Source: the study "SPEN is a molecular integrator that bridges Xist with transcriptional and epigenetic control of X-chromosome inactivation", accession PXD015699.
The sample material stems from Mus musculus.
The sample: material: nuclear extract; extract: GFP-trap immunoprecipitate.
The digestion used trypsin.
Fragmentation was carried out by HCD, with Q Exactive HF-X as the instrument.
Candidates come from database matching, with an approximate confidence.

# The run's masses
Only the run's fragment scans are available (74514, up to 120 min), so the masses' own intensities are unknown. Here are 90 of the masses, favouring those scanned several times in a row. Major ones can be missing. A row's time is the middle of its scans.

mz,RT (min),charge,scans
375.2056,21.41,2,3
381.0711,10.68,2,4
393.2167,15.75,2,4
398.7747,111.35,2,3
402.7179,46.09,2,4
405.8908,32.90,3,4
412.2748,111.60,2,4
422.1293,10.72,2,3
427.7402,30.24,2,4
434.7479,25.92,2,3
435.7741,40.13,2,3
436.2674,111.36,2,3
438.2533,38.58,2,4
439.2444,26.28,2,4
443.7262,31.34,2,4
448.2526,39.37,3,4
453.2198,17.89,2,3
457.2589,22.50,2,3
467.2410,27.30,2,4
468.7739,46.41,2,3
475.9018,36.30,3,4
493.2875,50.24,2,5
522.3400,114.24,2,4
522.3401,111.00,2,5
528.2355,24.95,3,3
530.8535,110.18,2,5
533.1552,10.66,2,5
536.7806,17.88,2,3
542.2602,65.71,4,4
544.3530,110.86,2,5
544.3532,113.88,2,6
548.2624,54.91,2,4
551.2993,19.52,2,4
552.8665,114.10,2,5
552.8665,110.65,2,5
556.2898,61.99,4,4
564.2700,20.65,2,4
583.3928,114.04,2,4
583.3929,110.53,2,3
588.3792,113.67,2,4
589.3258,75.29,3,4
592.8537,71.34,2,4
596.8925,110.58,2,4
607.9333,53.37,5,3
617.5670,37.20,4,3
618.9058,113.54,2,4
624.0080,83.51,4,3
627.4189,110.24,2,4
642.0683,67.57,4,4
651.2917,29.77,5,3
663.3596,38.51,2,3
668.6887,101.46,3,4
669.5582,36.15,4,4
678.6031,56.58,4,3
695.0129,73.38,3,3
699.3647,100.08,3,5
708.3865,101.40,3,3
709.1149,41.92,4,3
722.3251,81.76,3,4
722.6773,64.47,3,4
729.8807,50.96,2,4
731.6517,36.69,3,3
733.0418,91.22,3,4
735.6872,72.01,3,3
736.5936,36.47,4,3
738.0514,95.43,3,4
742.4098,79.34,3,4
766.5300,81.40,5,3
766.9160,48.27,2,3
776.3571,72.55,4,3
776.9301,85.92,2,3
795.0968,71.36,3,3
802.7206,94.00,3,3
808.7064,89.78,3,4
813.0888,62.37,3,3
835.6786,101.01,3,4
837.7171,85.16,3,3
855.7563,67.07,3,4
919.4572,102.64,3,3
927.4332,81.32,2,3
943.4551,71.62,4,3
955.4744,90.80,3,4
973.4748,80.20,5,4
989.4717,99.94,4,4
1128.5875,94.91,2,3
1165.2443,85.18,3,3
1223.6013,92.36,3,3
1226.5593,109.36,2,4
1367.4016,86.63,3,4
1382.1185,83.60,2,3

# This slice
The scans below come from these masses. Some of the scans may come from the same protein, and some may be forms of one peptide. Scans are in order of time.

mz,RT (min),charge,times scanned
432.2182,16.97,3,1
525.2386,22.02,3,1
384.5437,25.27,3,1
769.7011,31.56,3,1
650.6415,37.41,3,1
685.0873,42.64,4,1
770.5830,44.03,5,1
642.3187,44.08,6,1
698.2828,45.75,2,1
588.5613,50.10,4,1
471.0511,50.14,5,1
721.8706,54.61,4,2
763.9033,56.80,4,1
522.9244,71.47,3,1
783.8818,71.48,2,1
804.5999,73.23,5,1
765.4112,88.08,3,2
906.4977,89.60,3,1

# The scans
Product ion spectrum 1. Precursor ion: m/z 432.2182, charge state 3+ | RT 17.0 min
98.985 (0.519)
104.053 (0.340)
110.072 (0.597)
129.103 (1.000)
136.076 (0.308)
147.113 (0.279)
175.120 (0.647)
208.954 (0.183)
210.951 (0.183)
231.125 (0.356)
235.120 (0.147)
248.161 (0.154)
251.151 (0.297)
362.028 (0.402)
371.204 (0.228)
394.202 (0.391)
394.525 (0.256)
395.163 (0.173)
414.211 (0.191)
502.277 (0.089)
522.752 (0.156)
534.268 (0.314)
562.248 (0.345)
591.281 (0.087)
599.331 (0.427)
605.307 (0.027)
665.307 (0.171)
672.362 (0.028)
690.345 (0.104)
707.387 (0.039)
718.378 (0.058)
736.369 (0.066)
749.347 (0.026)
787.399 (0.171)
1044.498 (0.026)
Suggested sequence: LHGAEPKEEER, 99%
Protein: Methylcytosine dioxygenase TET2 (Tet2, Q4JK59)
Matched peaks:
* 175.120 = y1 +R
* 562.248 = y4 +EEE
* 690.345 = y5 +K
* 787.399 = y6 +P
* 394.202 = y6++
* 1044.498 = y9 +GAE
* 522.752 = y9++
* 591.281 = y10++ +H
* 394.525 = y10+++
* 251.151 = b2 +LH
* 605.307 = b6
* 110.072 = imm H

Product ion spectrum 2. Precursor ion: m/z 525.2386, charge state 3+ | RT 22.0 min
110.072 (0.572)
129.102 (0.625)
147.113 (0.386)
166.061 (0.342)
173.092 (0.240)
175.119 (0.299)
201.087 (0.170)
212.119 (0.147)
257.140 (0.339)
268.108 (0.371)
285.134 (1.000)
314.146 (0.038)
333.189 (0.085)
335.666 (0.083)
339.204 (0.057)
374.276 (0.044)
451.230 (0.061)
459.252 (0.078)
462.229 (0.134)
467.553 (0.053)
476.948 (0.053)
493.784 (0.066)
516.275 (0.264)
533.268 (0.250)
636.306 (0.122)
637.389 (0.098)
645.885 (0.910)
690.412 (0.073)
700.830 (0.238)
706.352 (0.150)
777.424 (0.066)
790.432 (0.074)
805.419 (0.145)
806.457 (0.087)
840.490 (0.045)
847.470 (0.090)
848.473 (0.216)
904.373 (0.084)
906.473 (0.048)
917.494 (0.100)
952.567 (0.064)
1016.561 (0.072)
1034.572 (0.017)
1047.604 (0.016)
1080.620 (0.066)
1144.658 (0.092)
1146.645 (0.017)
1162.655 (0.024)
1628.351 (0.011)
Suggested sequence: [Acetyl]-MEQDRTTHAEGTR, 99%
Protein: Methylcytosine dioxygenase TET2 (Tet2, Q4JK59)
Matched peaks:
* 175.119 = y1 +R
* 333.189 = y3 +GT
* 462.229 = y4 +E
* 533.268 = y5 +A
* 335.666 = y6++ +H
* 636.306 = y11++
* 700.830 = y12++ +E
* 467.553 = y12+++
* 904.373 = b7
* 110.072 = imm H

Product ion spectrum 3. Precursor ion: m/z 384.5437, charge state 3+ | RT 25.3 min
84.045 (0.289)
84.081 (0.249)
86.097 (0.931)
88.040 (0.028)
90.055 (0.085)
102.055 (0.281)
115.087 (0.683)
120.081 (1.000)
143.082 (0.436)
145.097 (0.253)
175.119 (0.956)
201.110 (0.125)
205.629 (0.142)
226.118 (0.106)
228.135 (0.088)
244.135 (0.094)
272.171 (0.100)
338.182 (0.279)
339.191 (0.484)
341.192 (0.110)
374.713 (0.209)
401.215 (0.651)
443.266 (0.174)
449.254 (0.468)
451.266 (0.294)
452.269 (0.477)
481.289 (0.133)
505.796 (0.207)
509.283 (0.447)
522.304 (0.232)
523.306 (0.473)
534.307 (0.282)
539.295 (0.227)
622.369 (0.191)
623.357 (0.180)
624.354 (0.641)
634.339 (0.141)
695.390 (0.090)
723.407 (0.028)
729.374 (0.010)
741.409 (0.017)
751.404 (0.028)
Suggested sequence: SRPPALEPER, 99%
Protein: Polycomb group RING finger protein 6 (Pcgf6, Q99NA9)
Matched peaks:
* 175.119 = y1 +R
* 401.215 = y3 +PE
* 201.110 = y3++
* 341.192 = b3 +SRP
* 509.283 = b5 +PA
* 622.369 = b6 +L
* 751.404 = b7 +E
* 481.289 = a5
* 84.045 = imm E-H2O
* 86.097 = imm L/I
* 102.055 = imm E

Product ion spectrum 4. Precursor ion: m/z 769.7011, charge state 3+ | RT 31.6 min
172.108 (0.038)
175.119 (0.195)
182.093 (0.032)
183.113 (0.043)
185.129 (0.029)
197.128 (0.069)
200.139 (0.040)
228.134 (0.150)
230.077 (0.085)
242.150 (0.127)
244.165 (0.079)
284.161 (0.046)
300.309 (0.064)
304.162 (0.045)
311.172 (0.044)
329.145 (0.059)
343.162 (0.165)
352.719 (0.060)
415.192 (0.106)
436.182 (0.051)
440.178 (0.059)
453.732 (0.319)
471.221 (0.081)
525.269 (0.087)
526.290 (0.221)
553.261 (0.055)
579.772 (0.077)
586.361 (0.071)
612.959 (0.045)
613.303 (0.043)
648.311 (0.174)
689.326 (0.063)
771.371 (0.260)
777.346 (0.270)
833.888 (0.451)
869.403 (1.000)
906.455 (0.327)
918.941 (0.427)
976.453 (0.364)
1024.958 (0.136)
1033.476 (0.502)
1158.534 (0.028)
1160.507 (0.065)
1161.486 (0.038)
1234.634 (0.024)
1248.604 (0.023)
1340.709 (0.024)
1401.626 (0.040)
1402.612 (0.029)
Suggested sequence: GALNDVALEEHHDYPNRSNR, 99%
Protein: Methylcytosine dioxygenase TET2 (Tet2, Q4JK59)
Matched peaks:
* 175.119 = y1 +R
* 906.455 = y7
* 453.732 = y7++
* 1158.534 = y9 +HD
* 579.772 = y9++
* 777.346 = y12++ +EEH
* 833.888 = y13++ +L
* 869.403 = y14++ +A
* 918.941 = y15++ +V
* 976.453 = y16++ +D
* 1033.476 = y17++ +N
* 242.150 = b3 +GAL
* 471.221 = b5 +ND
* 1024.958 = y17-NH3++
* 553.261 = b6-NH3
* 185.129 = internal AL
* 200.139 = internal LN-CO
* 228.134 = internal LN
* 230.077 = internal ND
* 329.145 = internal NDV
* 343.162 = internal LND

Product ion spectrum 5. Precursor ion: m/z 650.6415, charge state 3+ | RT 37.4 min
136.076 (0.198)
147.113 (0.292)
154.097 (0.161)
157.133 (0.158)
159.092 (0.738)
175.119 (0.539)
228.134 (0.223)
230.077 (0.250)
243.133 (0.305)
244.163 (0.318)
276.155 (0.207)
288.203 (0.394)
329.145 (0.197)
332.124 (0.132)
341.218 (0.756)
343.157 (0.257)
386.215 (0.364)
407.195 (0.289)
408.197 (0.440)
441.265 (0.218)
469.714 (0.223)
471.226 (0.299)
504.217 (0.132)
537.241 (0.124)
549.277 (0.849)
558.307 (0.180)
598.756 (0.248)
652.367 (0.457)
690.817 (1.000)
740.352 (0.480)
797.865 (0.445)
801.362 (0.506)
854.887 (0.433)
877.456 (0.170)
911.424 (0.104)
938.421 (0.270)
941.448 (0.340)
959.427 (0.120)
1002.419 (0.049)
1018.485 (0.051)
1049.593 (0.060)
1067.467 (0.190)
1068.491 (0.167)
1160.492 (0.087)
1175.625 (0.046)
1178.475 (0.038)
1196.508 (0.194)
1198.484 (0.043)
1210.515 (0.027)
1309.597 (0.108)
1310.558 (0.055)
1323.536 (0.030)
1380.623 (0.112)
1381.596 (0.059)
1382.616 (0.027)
Against scan 4, the neutral mass is about 357.18 Da lighter. Recurring here: that scan's y1. Shifted by that mass, divided by the ion's charge: scan 4's y7 to 549.277 (y4 here), y9 to 801.362 (y6 here), y12++ to 598.756 (y9++ here), y14++ to 690.817 (y11++ here), y15++ to 740.352 (y12++ here).
Suggested sequence: GALNDVALEEHHDYPNR, 99%
Protein: Methylcytosine dioxygenase TET2 (Tet2, Q4JK59)
Matched peaks:
* 175.119 = y1 +R
* 386.215 = y3 +PN
* 549.277 = y4 +Y
* 801.362 = y6 +HD
* 938.421 = y7 +H
* 469.714 = y7++
* 1067.467 = y8 +E
* 1196.508 = y9 +E
* 598.756 = y9++
* 1309.597 = y10 +L
* 1380.623 = y11 +A
* 690.817 = y11++
* 740.352 = y12++ +V
* 797.865 = y13++ +D
* 854.887 = y14++ +N
* 911.424 = y15++ +L
* 228.134 = internal LN
* 230.077 = internal ND
* 243.133 = internal LE
* 329.145 = internal NDV
* 136.076 = imm Y

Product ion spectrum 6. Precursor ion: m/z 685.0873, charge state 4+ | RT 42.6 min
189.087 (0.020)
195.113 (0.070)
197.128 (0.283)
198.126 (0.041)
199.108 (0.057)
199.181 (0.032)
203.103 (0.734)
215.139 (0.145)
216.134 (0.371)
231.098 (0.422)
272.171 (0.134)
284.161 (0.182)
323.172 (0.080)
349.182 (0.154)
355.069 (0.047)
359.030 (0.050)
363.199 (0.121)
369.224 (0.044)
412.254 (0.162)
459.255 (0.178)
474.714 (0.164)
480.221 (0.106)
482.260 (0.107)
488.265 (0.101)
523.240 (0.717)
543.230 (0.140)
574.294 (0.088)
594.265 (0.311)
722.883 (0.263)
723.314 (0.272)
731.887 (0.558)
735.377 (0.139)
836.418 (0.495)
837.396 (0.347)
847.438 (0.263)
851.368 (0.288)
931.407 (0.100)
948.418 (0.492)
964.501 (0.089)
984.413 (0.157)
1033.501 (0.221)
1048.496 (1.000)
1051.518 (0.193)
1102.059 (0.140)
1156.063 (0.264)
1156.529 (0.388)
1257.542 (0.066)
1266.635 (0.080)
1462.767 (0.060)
Suggested sequence: TEPVSKPSSYRYPLSPPQENMSSR, 90%
Protein: Methylcytosine dioxygenase TET2 (Tet2, Q4JK59)
Matched peaks:
* 349.182 = y3 +SSR
* 480.221 = y4 +M
* 594.265 = y5 +N
* 723.314 = y6 +E
* 851.368 = y7 +Q
* 948.418 = y8 +P
* 474.714 = y8++
* 523.240 = y9++ +P
* 1048.496 = y18++
* 1156.063 = y20++ +SK
* 836.418 = y22+++ +PV
* 231.098 = b2 +TE
* 203.103 = a2
* 195.113 = internal PP
* 197.128 = internal PV
* 216.134 = internal SK
* 284.161 = internal PVS
* 323.172 = internal PPQ
* 412.254 = internal PVSK

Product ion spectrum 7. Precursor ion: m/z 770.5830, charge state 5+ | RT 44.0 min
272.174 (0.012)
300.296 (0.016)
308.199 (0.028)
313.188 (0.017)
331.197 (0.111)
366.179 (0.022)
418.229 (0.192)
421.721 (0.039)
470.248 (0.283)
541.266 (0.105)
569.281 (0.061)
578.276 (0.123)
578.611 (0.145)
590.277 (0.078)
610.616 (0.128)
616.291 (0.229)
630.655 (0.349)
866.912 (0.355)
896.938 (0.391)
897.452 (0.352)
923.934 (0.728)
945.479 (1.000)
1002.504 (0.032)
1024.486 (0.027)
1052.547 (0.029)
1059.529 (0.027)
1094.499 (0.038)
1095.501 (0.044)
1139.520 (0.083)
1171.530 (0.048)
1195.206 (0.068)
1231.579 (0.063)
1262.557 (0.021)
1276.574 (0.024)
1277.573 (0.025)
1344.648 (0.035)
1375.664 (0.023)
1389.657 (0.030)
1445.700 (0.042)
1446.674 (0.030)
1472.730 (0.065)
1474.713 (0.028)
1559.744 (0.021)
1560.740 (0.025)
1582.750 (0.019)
Suggested sequence: DLHRYPNQDHLTNQNLPPIHTLHQQTFGDSPSK, 99%
Protein: Methylcytosine dioxygenase TET2 (Tet2, Q4JK59)
Matched peaks:
* 331.197 = y3 +PSK
* 418.229 = y4 +S
* 590.277 = y6 +GD
* 1094.499 = y10
* 1231.579 = y11 +H
* 616.291 = y11++
* 1344.648 = y12 +L
* 1445.700 = y13 +T
* 1582.750 = y14 +H
* 896.938 = y16++ +PI
* 945.479 = y17++ +P
* 630.655 = y17+++
* 366.179 = b3 +DLH
* 1024.486 = b8
* 1139.520 = b9 +D
* 1276.574 = b10 +H
* 1389.657 = b11 +L
* 866.912 = b14++ +TNQ
* 578.276 = b14+++
* 923.934 = b15++ +N
* 313.188 = y3-H2O
* 308.199 = internal LPP
* 578.611 = b14+++ 13C
* 1095.501 = y10 13C
* 1277.573 = b10 13C

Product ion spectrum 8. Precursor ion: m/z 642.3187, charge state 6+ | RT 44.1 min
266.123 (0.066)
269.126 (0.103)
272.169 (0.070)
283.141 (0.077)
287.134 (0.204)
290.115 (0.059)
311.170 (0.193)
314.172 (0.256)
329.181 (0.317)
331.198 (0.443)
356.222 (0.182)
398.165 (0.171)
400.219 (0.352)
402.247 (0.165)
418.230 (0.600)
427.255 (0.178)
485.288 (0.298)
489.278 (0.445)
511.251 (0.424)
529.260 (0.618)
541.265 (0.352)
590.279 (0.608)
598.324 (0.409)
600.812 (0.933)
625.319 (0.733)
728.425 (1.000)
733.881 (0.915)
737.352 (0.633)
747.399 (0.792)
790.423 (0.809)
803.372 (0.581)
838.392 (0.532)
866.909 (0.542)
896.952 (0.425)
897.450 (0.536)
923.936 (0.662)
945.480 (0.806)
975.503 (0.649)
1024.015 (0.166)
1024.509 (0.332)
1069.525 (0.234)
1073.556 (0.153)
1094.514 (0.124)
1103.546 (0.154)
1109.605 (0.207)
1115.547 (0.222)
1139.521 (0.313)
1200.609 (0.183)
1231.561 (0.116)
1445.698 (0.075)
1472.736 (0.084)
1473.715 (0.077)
The same neutral mass as scan 7, in a different charge state and at about the same time. Shared peaks include that scan's y3, y4, y6, y10, y11, y13, y16++ and y17++.
Suggested sequence: DLHRYPNQDHLTNQNLPPIHTLHQQTFGDSPSK, 90%
Protein: Methylcytosine dioxygenase TET2 (Tet2, Q4JK59)
Matched peaks:
* 331.198 = y3 +PSK
* 418.230 = y4 +S
* 590.279 = y6 +GD
* 737.352 = y7 +F
* 838.392 = y8 +T
* 1094.514 = y10 +QQ
* 1231.561 = y11 +H
* 1445.698 = y13 +TL
* 896.952 = y16++ +PIH
* 945.480 = y17++ +P
* 1024.509 = b8
* 1139.521 = b9 +D
* 866.909 = b14++
* 923.936 = b15++ +N
* 314.172 = y3-NH3
* 400.219 = y4-H2O
* 287.134 = y6-NH3++
* 1473.715 = b12-NH3
* 311.170 = internal LTN-H2O
* 329.181 = internal LTN
* 897.450 = y16++ 13C

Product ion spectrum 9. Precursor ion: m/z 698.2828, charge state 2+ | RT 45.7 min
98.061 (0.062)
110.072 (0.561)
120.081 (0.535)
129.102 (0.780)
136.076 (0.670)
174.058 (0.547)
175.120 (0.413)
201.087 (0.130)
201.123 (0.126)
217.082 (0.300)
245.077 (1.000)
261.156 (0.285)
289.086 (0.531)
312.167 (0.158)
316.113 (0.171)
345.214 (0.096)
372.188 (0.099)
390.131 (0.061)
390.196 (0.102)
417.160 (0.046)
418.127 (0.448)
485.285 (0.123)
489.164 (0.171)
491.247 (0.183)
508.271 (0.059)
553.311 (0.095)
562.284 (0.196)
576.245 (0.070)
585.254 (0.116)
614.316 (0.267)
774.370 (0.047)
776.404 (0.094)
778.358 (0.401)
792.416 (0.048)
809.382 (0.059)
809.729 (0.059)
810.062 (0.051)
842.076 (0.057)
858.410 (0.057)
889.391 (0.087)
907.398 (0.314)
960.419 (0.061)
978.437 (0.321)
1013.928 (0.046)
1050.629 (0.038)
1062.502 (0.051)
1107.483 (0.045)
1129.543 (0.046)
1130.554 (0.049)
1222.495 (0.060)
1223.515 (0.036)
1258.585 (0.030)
Suggested sequence: [Acetyl]-MDEAETDATENK, 99%
Protein: Polycomb group RING finger protein 6 (Pcgf6, Q99NA9)
Matched peaks:
* 261.156 = y2 +NK
* 390.196 = y3 +E
* 491.247 = y4 +T
* 562.284 = y5 +A
* 778.358 = y7 +TD
* 907.398 = y8 +E
* 978.437 = y9 +A
* 1107.483 = y10 +E
* 174.058 = b1 +[Acetyl]-M
* 289.086 = b2 +D
* 418.127 = b3 +E
* 489.164 = b4 +A
* 129.102 = y1-H2O
* 372.188 = y3-H2O
* 889.391 = y8-H2O
* 960.419 = y9-H2O
* 390.131 = a3
* 316.113 = internal DEA
* 417.160 = internal AETD

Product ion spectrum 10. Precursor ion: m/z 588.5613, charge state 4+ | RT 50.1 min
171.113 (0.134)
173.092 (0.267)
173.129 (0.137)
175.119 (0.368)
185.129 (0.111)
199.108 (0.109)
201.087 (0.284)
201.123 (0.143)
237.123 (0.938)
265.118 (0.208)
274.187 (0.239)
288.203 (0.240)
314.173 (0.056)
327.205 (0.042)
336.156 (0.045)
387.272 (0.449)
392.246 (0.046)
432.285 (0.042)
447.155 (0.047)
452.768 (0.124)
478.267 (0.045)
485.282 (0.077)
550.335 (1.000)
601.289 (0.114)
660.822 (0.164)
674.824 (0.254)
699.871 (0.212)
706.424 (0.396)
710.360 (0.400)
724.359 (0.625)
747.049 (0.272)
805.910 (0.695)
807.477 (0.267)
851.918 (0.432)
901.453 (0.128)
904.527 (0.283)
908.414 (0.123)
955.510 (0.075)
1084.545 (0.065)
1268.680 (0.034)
Suggested sequence: LSYTGRDDRHFVPTGVYIVR, 99%
Protein: Cap-specific mRNA (nucleoside-2'-O-)-methyltransferase 1 (Cmtr1, Q9DBC3)
Matched peaks:
* 175.119 = y1 +R
* 274.187 = y2 +V
* 387.272 = y3 +I
* 550.335 = y4 +Y
* 706.424 = y6 +GV
* 807.477 = y7 +T
* 904.527 = y8 +P
* 452.768 = y8++
* 201.123 = b2 +LS
* 908.414 = b8
* 601.289 = b10++ +RH
* 674.824 = b11++ +F
* 724.359 = b12++ +V
* 851.918 = b15++ +PTG
* 901.453 = b16++ +V
* 173.129 = a2
* 171.113 = internal PT-CO
* 199.108 = internal PT
* 237.123 = internal YT-CO
* 265.118 = internal YT

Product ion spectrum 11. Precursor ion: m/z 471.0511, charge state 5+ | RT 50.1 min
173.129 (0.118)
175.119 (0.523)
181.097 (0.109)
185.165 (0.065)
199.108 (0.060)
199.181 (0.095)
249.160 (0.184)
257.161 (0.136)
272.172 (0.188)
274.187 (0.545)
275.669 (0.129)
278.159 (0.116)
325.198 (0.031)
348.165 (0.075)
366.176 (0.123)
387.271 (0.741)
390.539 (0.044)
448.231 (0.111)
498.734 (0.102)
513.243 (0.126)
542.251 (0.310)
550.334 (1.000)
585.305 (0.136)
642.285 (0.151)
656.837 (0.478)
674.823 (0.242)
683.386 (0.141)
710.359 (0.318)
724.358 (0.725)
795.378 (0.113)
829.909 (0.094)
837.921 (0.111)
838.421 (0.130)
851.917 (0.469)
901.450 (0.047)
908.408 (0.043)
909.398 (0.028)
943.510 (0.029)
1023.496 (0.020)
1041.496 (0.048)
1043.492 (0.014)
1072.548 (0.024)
The same neutral mass as scan 10, in a different charge state and at about the same time. Recurring here: that scan's b11++, b12++, b15++, b16++, y1, y2, y3 and y4.
Suggested sequence: LSYTGRDDRHFVPTGVYIVR, 90%
Protein: Cap-specific mRNA (nucleoside-2'-O-)-methyltransferase 1 (Cmtr1, Q9DBC3)
Matched peaks:
* 175.119 = y1 +R
* 274.187 = y2 +V
* 387.271 = y3 +I
* 550.334 = y4 +Y
* 275.669 = y4++
* 908.408 = b8
* 674.823 = b11++ +RHF
* 724.358 = b12++ +V
* 851.917 = b15++ +PTG
* 901.450 = b16++ +V
* 257.161 = y2-NH3
* 173.129 = a2
* 181.097 = internal PT-H2O
* 199.108 = internal PT

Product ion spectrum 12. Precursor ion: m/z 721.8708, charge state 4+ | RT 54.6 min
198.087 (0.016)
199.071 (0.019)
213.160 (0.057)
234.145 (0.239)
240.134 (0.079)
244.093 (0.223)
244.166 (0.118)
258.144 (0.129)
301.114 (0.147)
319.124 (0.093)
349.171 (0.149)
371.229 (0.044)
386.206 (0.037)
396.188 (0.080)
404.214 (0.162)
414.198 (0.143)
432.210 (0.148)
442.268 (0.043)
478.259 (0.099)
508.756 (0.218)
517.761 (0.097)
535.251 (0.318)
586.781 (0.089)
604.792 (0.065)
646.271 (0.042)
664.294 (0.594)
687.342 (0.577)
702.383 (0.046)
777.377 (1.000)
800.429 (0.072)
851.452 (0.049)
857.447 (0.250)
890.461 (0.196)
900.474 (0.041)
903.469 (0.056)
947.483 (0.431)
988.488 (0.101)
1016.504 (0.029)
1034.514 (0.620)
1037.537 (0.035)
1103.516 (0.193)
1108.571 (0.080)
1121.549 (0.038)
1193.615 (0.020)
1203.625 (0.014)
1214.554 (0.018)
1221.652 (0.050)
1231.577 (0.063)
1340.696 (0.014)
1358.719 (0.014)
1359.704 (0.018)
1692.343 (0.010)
Suggested sequence: DAFTTNSTLKPNVHHLATFSPYPTPK, 90%
Protein: Methylcytosine dioxygenase TET2 (Tet2, Q4JK59)
Matched peaks:
* 244.166 = y2 +PK
* 442.268 = y4 +PT
* 702.383 = y6 +PY
* 1037.537 = y9 +TFS
* 1108.571 = y10 +A
* 1221.652 = y11 +L
* 1358.719 = y12 +H
* 903.469 = y16++
* 386.206 = y7-H2O++
* 1340.696 = y12-H2O

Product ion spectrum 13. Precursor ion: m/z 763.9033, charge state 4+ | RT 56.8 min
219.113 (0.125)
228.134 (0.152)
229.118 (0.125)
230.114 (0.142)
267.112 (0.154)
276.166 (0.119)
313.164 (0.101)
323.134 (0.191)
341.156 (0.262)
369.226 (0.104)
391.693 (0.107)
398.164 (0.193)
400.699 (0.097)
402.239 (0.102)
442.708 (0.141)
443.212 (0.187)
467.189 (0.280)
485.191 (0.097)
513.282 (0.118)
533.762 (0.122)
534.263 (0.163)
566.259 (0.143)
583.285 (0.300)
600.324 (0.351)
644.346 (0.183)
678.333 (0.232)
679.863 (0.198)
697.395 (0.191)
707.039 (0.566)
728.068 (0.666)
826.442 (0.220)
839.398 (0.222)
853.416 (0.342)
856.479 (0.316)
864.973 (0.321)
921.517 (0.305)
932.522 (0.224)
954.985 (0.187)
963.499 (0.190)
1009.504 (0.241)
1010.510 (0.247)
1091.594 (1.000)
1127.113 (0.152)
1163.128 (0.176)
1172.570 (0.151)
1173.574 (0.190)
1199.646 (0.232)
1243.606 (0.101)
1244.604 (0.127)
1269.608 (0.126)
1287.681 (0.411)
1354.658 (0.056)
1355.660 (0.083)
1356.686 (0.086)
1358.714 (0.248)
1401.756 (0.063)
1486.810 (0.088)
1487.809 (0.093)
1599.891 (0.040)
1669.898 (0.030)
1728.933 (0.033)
Suggested sequence: QTQGSVQAAPGWIELKAPNLHEALHQTK, 90%
Protein: Methylcytosine dioxygenase TET2 (Tet2, Q4JK59)
Matched peaks:
* 513.282 = y4
* 697.395 = y6 +AL
* 826.442 = y7 +E
* 963.499 = y8 +H
* 1287.681 = y11 +PNL
* 644.346 = y11++
* 1358.714 = y12 +A
* 679.863 = y12++
* 1486.810 = y13 +K
* 1599.891 = y14 +L
* 1728.933 = y15 +E
* 864.973 = y15++
* 921.517 = y16++ +I
* 1091.594 = y19++ +PGW
* 728.068 = y19+++
* 1127.113 = y20++ +A
* 230.114 = b2 +QT
* 398.164 = b4-NH3
* 583.285 = b6-H2O
* 853.416 = b9-H2O
* 228.134 = internal VQ
* 1487.809 = y13 13C

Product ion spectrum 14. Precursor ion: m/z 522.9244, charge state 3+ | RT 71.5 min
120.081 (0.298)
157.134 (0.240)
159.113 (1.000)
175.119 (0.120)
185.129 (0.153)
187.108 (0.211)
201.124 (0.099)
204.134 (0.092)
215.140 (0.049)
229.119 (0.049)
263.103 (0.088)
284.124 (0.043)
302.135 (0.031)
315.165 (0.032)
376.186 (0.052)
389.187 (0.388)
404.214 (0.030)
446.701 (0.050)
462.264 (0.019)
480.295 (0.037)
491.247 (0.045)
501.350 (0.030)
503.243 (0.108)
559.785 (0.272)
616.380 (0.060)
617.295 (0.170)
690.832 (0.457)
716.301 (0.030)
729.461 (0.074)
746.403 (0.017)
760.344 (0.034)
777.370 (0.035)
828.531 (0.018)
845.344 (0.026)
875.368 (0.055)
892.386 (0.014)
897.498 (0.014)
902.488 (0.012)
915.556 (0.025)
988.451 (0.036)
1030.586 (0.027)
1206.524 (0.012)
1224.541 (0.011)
Suggested sequence: SVFDILDGEEMRR, 99%
Protein: Cap-specific mRNA (nucleoside-2'-O-)-methyltransferase 1 (Cmtr1, Q9DBC3)
Matched peaks:
* 175.119 = y1 +R
* 462.264 = y3 +MR
* 777.370 = y6 +GEE
* 389.187 = y6++
* 892.386 = y7 +D
* 446.701 = y7++
* 503.243 = y8++ +L
* 559.785 = y9++ +I
* 617.295 = y10++ +D
* 690.832 = y11++ +F
* 187.108 = b2 +SV
* 760.344 = y6-NH3
* 875.368 = y7-NH3
* 988.451 = y8-NH3
* 159.113 = a2
* 201.124 = internal DI-CO
* 229.119 = internal DI
* 263.103 = internal FD
* 376.186 = internal FDI
* 120.081 = imm F
Probably mixed in: GHYTEGAELVDSVLDVVRK (4+), giving y4 501.350, y5 616.380, b7 716.301, y6 729.461, y7 828.531, b8 845.344, y9 1030.586

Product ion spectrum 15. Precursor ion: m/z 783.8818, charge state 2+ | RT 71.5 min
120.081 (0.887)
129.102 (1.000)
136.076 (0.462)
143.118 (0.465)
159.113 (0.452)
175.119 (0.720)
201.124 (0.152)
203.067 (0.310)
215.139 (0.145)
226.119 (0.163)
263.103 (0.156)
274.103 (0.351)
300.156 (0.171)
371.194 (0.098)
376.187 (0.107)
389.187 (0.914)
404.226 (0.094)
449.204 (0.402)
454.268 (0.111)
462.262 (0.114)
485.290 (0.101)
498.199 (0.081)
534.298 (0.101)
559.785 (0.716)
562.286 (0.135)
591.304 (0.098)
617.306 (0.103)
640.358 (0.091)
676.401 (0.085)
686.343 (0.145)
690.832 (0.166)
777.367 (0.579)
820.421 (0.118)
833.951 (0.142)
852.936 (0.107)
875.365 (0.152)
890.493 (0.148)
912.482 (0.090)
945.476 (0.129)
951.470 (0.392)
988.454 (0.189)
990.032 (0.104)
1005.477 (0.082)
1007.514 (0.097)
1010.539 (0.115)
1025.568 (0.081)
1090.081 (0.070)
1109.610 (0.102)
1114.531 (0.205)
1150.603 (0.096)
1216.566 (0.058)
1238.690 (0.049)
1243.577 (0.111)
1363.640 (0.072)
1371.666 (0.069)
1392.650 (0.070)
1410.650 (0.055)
The same neutral mass as scan 14, at another charge and at about the same time. Shared peaks include that scan's y1, y3, y6, y6++, y9++ and y11++.
Suggested sequence: SVFDILDGEEMRR, 99%
Protein: Cap-specific mRNA (nucleoside-2'-O-)-methyltransferase 1 (Cmtr1, Q9DBC3)
Matched peaks:
* 175.119 = y1 +R
* 462.262 = y3 +MR
* 591.304 = y4 +E
* 777.367 = y6 +GE
* 389.187 = y6++
* 1005.477 = y8 +LD
* 559.785 = y9++ +I
* 690.832 = y11++ +FD
* 449.204 = b4
* 562.286 = b5 +I
* 1392.650 = b12
* 875.365 = y7-NH3
* 988.454 = y8-NH3
* 1216.566 = y10-NH3
* 1363.640 = y11-NH3
* 159.113 = a2
* 263.103 = internal FD
* 376.187 = internal FDI
* 120.081 = imm F

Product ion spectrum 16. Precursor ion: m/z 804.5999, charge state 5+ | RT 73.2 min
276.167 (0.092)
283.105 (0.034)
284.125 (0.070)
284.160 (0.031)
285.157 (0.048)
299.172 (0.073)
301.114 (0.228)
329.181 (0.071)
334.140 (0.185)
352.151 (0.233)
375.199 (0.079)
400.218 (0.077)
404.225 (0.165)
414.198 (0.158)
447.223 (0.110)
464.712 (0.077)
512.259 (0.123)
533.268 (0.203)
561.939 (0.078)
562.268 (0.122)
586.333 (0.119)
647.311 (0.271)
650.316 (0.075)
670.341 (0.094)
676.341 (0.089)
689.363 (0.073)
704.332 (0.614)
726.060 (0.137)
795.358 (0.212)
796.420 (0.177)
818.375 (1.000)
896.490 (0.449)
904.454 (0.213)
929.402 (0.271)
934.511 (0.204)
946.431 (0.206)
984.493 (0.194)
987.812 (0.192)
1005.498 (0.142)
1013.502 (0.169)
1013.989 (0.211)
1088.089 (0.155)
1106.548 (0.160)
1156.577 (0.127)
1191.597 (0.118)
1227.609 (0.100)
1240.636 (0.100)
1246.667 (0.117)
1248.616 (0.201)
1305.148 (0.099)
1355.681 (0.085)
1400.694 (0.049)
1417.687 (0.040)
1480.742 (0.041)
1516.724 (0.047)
Suggested sequence: SYTLNAVSFHFLGEQKEDVQHSIITDLQNGNEQTR, 90%
Protein: DNA polymerase delta catalytic subunit (Pold1, P52431)
Matched peaks:
* 276.167 = y2 +TR
* 404.225 = y3 +Q
* 533.268 = y4 +E
* 647.311 = y5 +N
* 704.332 = y6 +G
* 818.375 = y7 +N
* 946.431 = y8 +Q
* 352.151 = b3 +SYT
* 650.316 = b6 +LNA
* 929.402 = y8-NH3
* 464.712 = y8-H2O++
* 334.140 = b3-H2O
* 447.223 = b4-H2O
* 1005.498 = precursor++++
* 283.105 = internal GNE-H2O
* 285.157 = internal NAV
* 299.172 = internal LNA
* 301.114 = internal GNE
* 329.181 = internal TLN
* 400.218 = internal TLNA

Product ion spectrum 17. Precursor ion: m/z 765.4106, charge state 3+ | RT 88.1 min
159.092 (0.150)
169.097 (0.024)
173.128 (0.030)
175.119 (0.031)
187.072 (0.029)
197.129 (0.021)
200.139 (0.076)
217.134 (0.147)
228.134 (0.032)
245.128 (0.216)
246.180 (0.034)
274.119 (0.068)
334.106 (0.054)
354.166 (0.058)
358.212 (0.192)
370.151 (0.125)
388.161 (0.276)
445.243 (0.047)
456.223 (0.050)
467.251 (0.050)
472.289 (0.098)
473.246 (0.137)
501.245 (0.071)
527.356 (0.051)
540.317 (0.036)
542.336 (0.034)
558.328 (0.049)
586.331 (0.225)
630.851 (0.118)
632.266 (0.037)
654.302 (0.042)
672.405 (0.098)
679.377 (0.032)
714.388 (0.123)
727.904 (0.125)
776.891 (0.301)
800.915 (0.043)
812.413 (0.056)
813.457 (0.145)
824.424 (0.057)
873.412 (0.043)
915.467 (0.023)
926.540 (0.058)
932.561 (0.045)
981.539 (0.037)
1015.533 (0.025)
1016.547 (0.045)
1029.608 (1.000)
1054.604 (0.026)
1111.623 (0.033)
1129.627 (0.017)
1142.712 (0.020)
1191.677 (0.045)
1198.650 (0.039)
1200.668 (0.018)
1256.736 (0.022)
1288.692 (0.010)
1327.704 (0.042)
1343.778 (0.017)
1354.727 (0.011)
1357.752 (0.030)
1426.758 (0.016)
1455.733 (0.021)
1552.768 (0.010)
Suggested sequence: LSPFLIAPPS[Phospho]PISHTEPLAVK, 98%
Protein: Methylcytosine dioxygenase TET2 (Tet2, Q4JK59)
Matched peaks:
* 246.180 = y2 +VK
* 527.356 = y5 +PLA
* 981.539 = y9
* 1191.677 = y11 +PI
* 1455.733 = y13 +PS[Phospho]
* 1552.768 = y14 +P
* 776.891 = y14++
* 812.413 = y15++ +A
* 445.243 = b4
* 558.328 = b5 +L
* 630.851 = y12-H3PO4++
* 1357.752 = y13-H3PO4
* 679.377 = y13-H3PO4++
* 727.904 = y14-H3PO4++
* 540.317 = b5-H2O
* 173.128 = a2

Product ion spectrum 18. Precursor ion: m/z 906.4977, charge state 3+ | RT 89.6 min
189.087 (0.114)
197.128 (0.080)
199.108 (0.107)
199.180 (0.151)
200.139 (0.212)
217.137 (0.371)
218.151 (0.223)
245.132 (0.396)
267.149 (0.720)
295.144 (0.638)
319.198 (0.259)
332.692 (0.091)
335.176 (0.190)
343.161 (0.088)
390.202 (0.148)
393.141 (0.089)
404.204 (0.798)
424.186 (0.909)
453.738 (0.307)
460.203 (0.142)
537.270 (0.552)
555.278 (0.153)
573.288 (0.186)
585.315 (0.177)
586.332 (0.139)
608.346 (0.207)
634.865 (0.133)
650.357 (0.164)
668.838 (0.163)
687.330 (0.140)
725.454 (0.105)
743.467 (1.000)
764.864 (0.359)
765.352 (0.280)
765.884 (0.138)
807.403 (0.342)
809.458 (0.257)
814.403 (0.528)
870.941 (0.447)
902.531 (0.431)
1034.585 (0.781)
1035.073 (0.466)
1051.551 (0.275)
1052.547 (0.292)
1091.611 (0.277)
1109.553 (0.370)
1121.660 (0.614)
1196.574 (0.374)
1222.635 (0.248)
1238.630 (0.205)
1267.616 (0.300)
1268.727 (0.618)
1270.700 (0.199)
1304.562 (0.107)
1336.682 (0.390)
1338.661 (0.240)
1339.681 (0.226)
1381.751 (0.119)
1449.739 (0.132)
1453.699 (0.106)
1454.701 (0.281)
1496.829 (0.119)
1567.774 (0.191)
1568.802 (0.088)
Suggested sequence: FFELIKDTDINIFSYKPTLLTAK, 99%
Protein: Cap-specific mRNA (nucleoside-2'-O-)-methyltransferase 1 (Cmtr1, Q9DBC3)
Matched peaks:
* 218.151 = y2 +AK
* 319.198 = y3 +T
* 743.467 = y7
* 1121.660 = y10 +SYK
* 1268.727 = y11 +F
* 634.865 = y11++
* 1034.585 = y18++
* 295.144 = b2 +FF
* 424.186 = b3 +E
* 537.270 = b4 +L
* 650.357 = b5 +I
* 1109.553 = b9
* 555.278 = b9++
* 1222.635 = b10 +I
* 1336.682 = b11 +N
* 668.838 = b11++
* 200.139 = y2-H2O
* 725.454 = y7-H2O
* 267.149 = a2
* 199.108 = internal PT
* 343.161 = internal DIN
* 390.202 = internal FEL
* 460.203 = internal KDTD

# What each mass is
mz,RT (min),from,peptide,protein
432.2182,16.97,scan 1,LHGAEPKEEER,Tet2
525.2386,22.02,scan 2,[Acetyl]-MEQDRTTHAEGTR,Tet2
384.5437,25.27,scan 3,SRPPALEPER,Pcgf6
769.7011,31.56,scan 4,GALNDVALEEHHDYPNRSNR,Tet2
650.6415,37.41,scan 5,GALNDVALEEHHDYPNR,Tet2
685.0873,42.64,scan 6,TEPVSKPSSYRYPLSPPQENMSSR,Tet2
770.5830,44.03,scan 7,DLHRYPNQDHLTNQNLPPIHTLHQQTFGDSPSK,Tet2
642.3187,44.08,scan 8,DLHRYPNQDHLTNQNLPPIHTLHQQTFGDSPSK,Tet2
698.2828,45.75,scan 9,[Acetyl]-MDEAETDATENK,Pcgf6
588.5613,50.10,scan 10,LSYTGRDDRHFVPTGVYIVR,Cmtr1
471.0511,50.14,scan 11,LSYTGRDDRHFVPTGVYIVR,Cmtr1
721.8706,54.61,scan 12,DAFTTNSTLKPNVHHLATFSPYPTPK,Tet2
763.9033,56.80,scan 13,QTQGSVQAAPGWIELKAPNLHEALHQTK,Tet2
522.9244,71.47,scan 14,SVFDILDGEEMRR,Cmtr1
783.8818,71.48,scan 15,SVFDILDGEEMRR,Cmtr1
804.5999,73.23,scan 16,SYTLNAVSFHFLGEQKEDVQHSIITDLQNGNEQTR,Pold1
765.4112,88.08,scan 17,LSPFLIAPPS[Phospho]PISHTEPLAVK,Tet2
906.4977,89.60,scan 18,FFELIKDTDINIFSYKPTLLTAK,Cmtr1

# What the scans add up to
- Scans 1, 2, 4, 5, 6, 7, 8, 12, 13 and 17: 9 peptides of Methylcytosine dioxygenase TET2 (Tet2, Q4JK59). These scans cover residues 1-34, 402-421, 513-540, 928-951, 1224-1234, 1584-1616 and 1628-1653 of its 1912 residues.
- Scans 3 and 9: 2 peptides of Polycomb group RING finger protein 6 (Pcgf6, Q99NA9). These scans cover residues 1-12 and 63-72 of its 353 residues.
- Scans 10, 11, 14, 15 and 18: 3 peptides of Cap-specific mRNA (nucleoside-2'-O-)-methyltransferase 1 (Cmtr1, Q9DBC3). These scans cover residues 203-215, 557-579 and 732-751 of its 837 residues.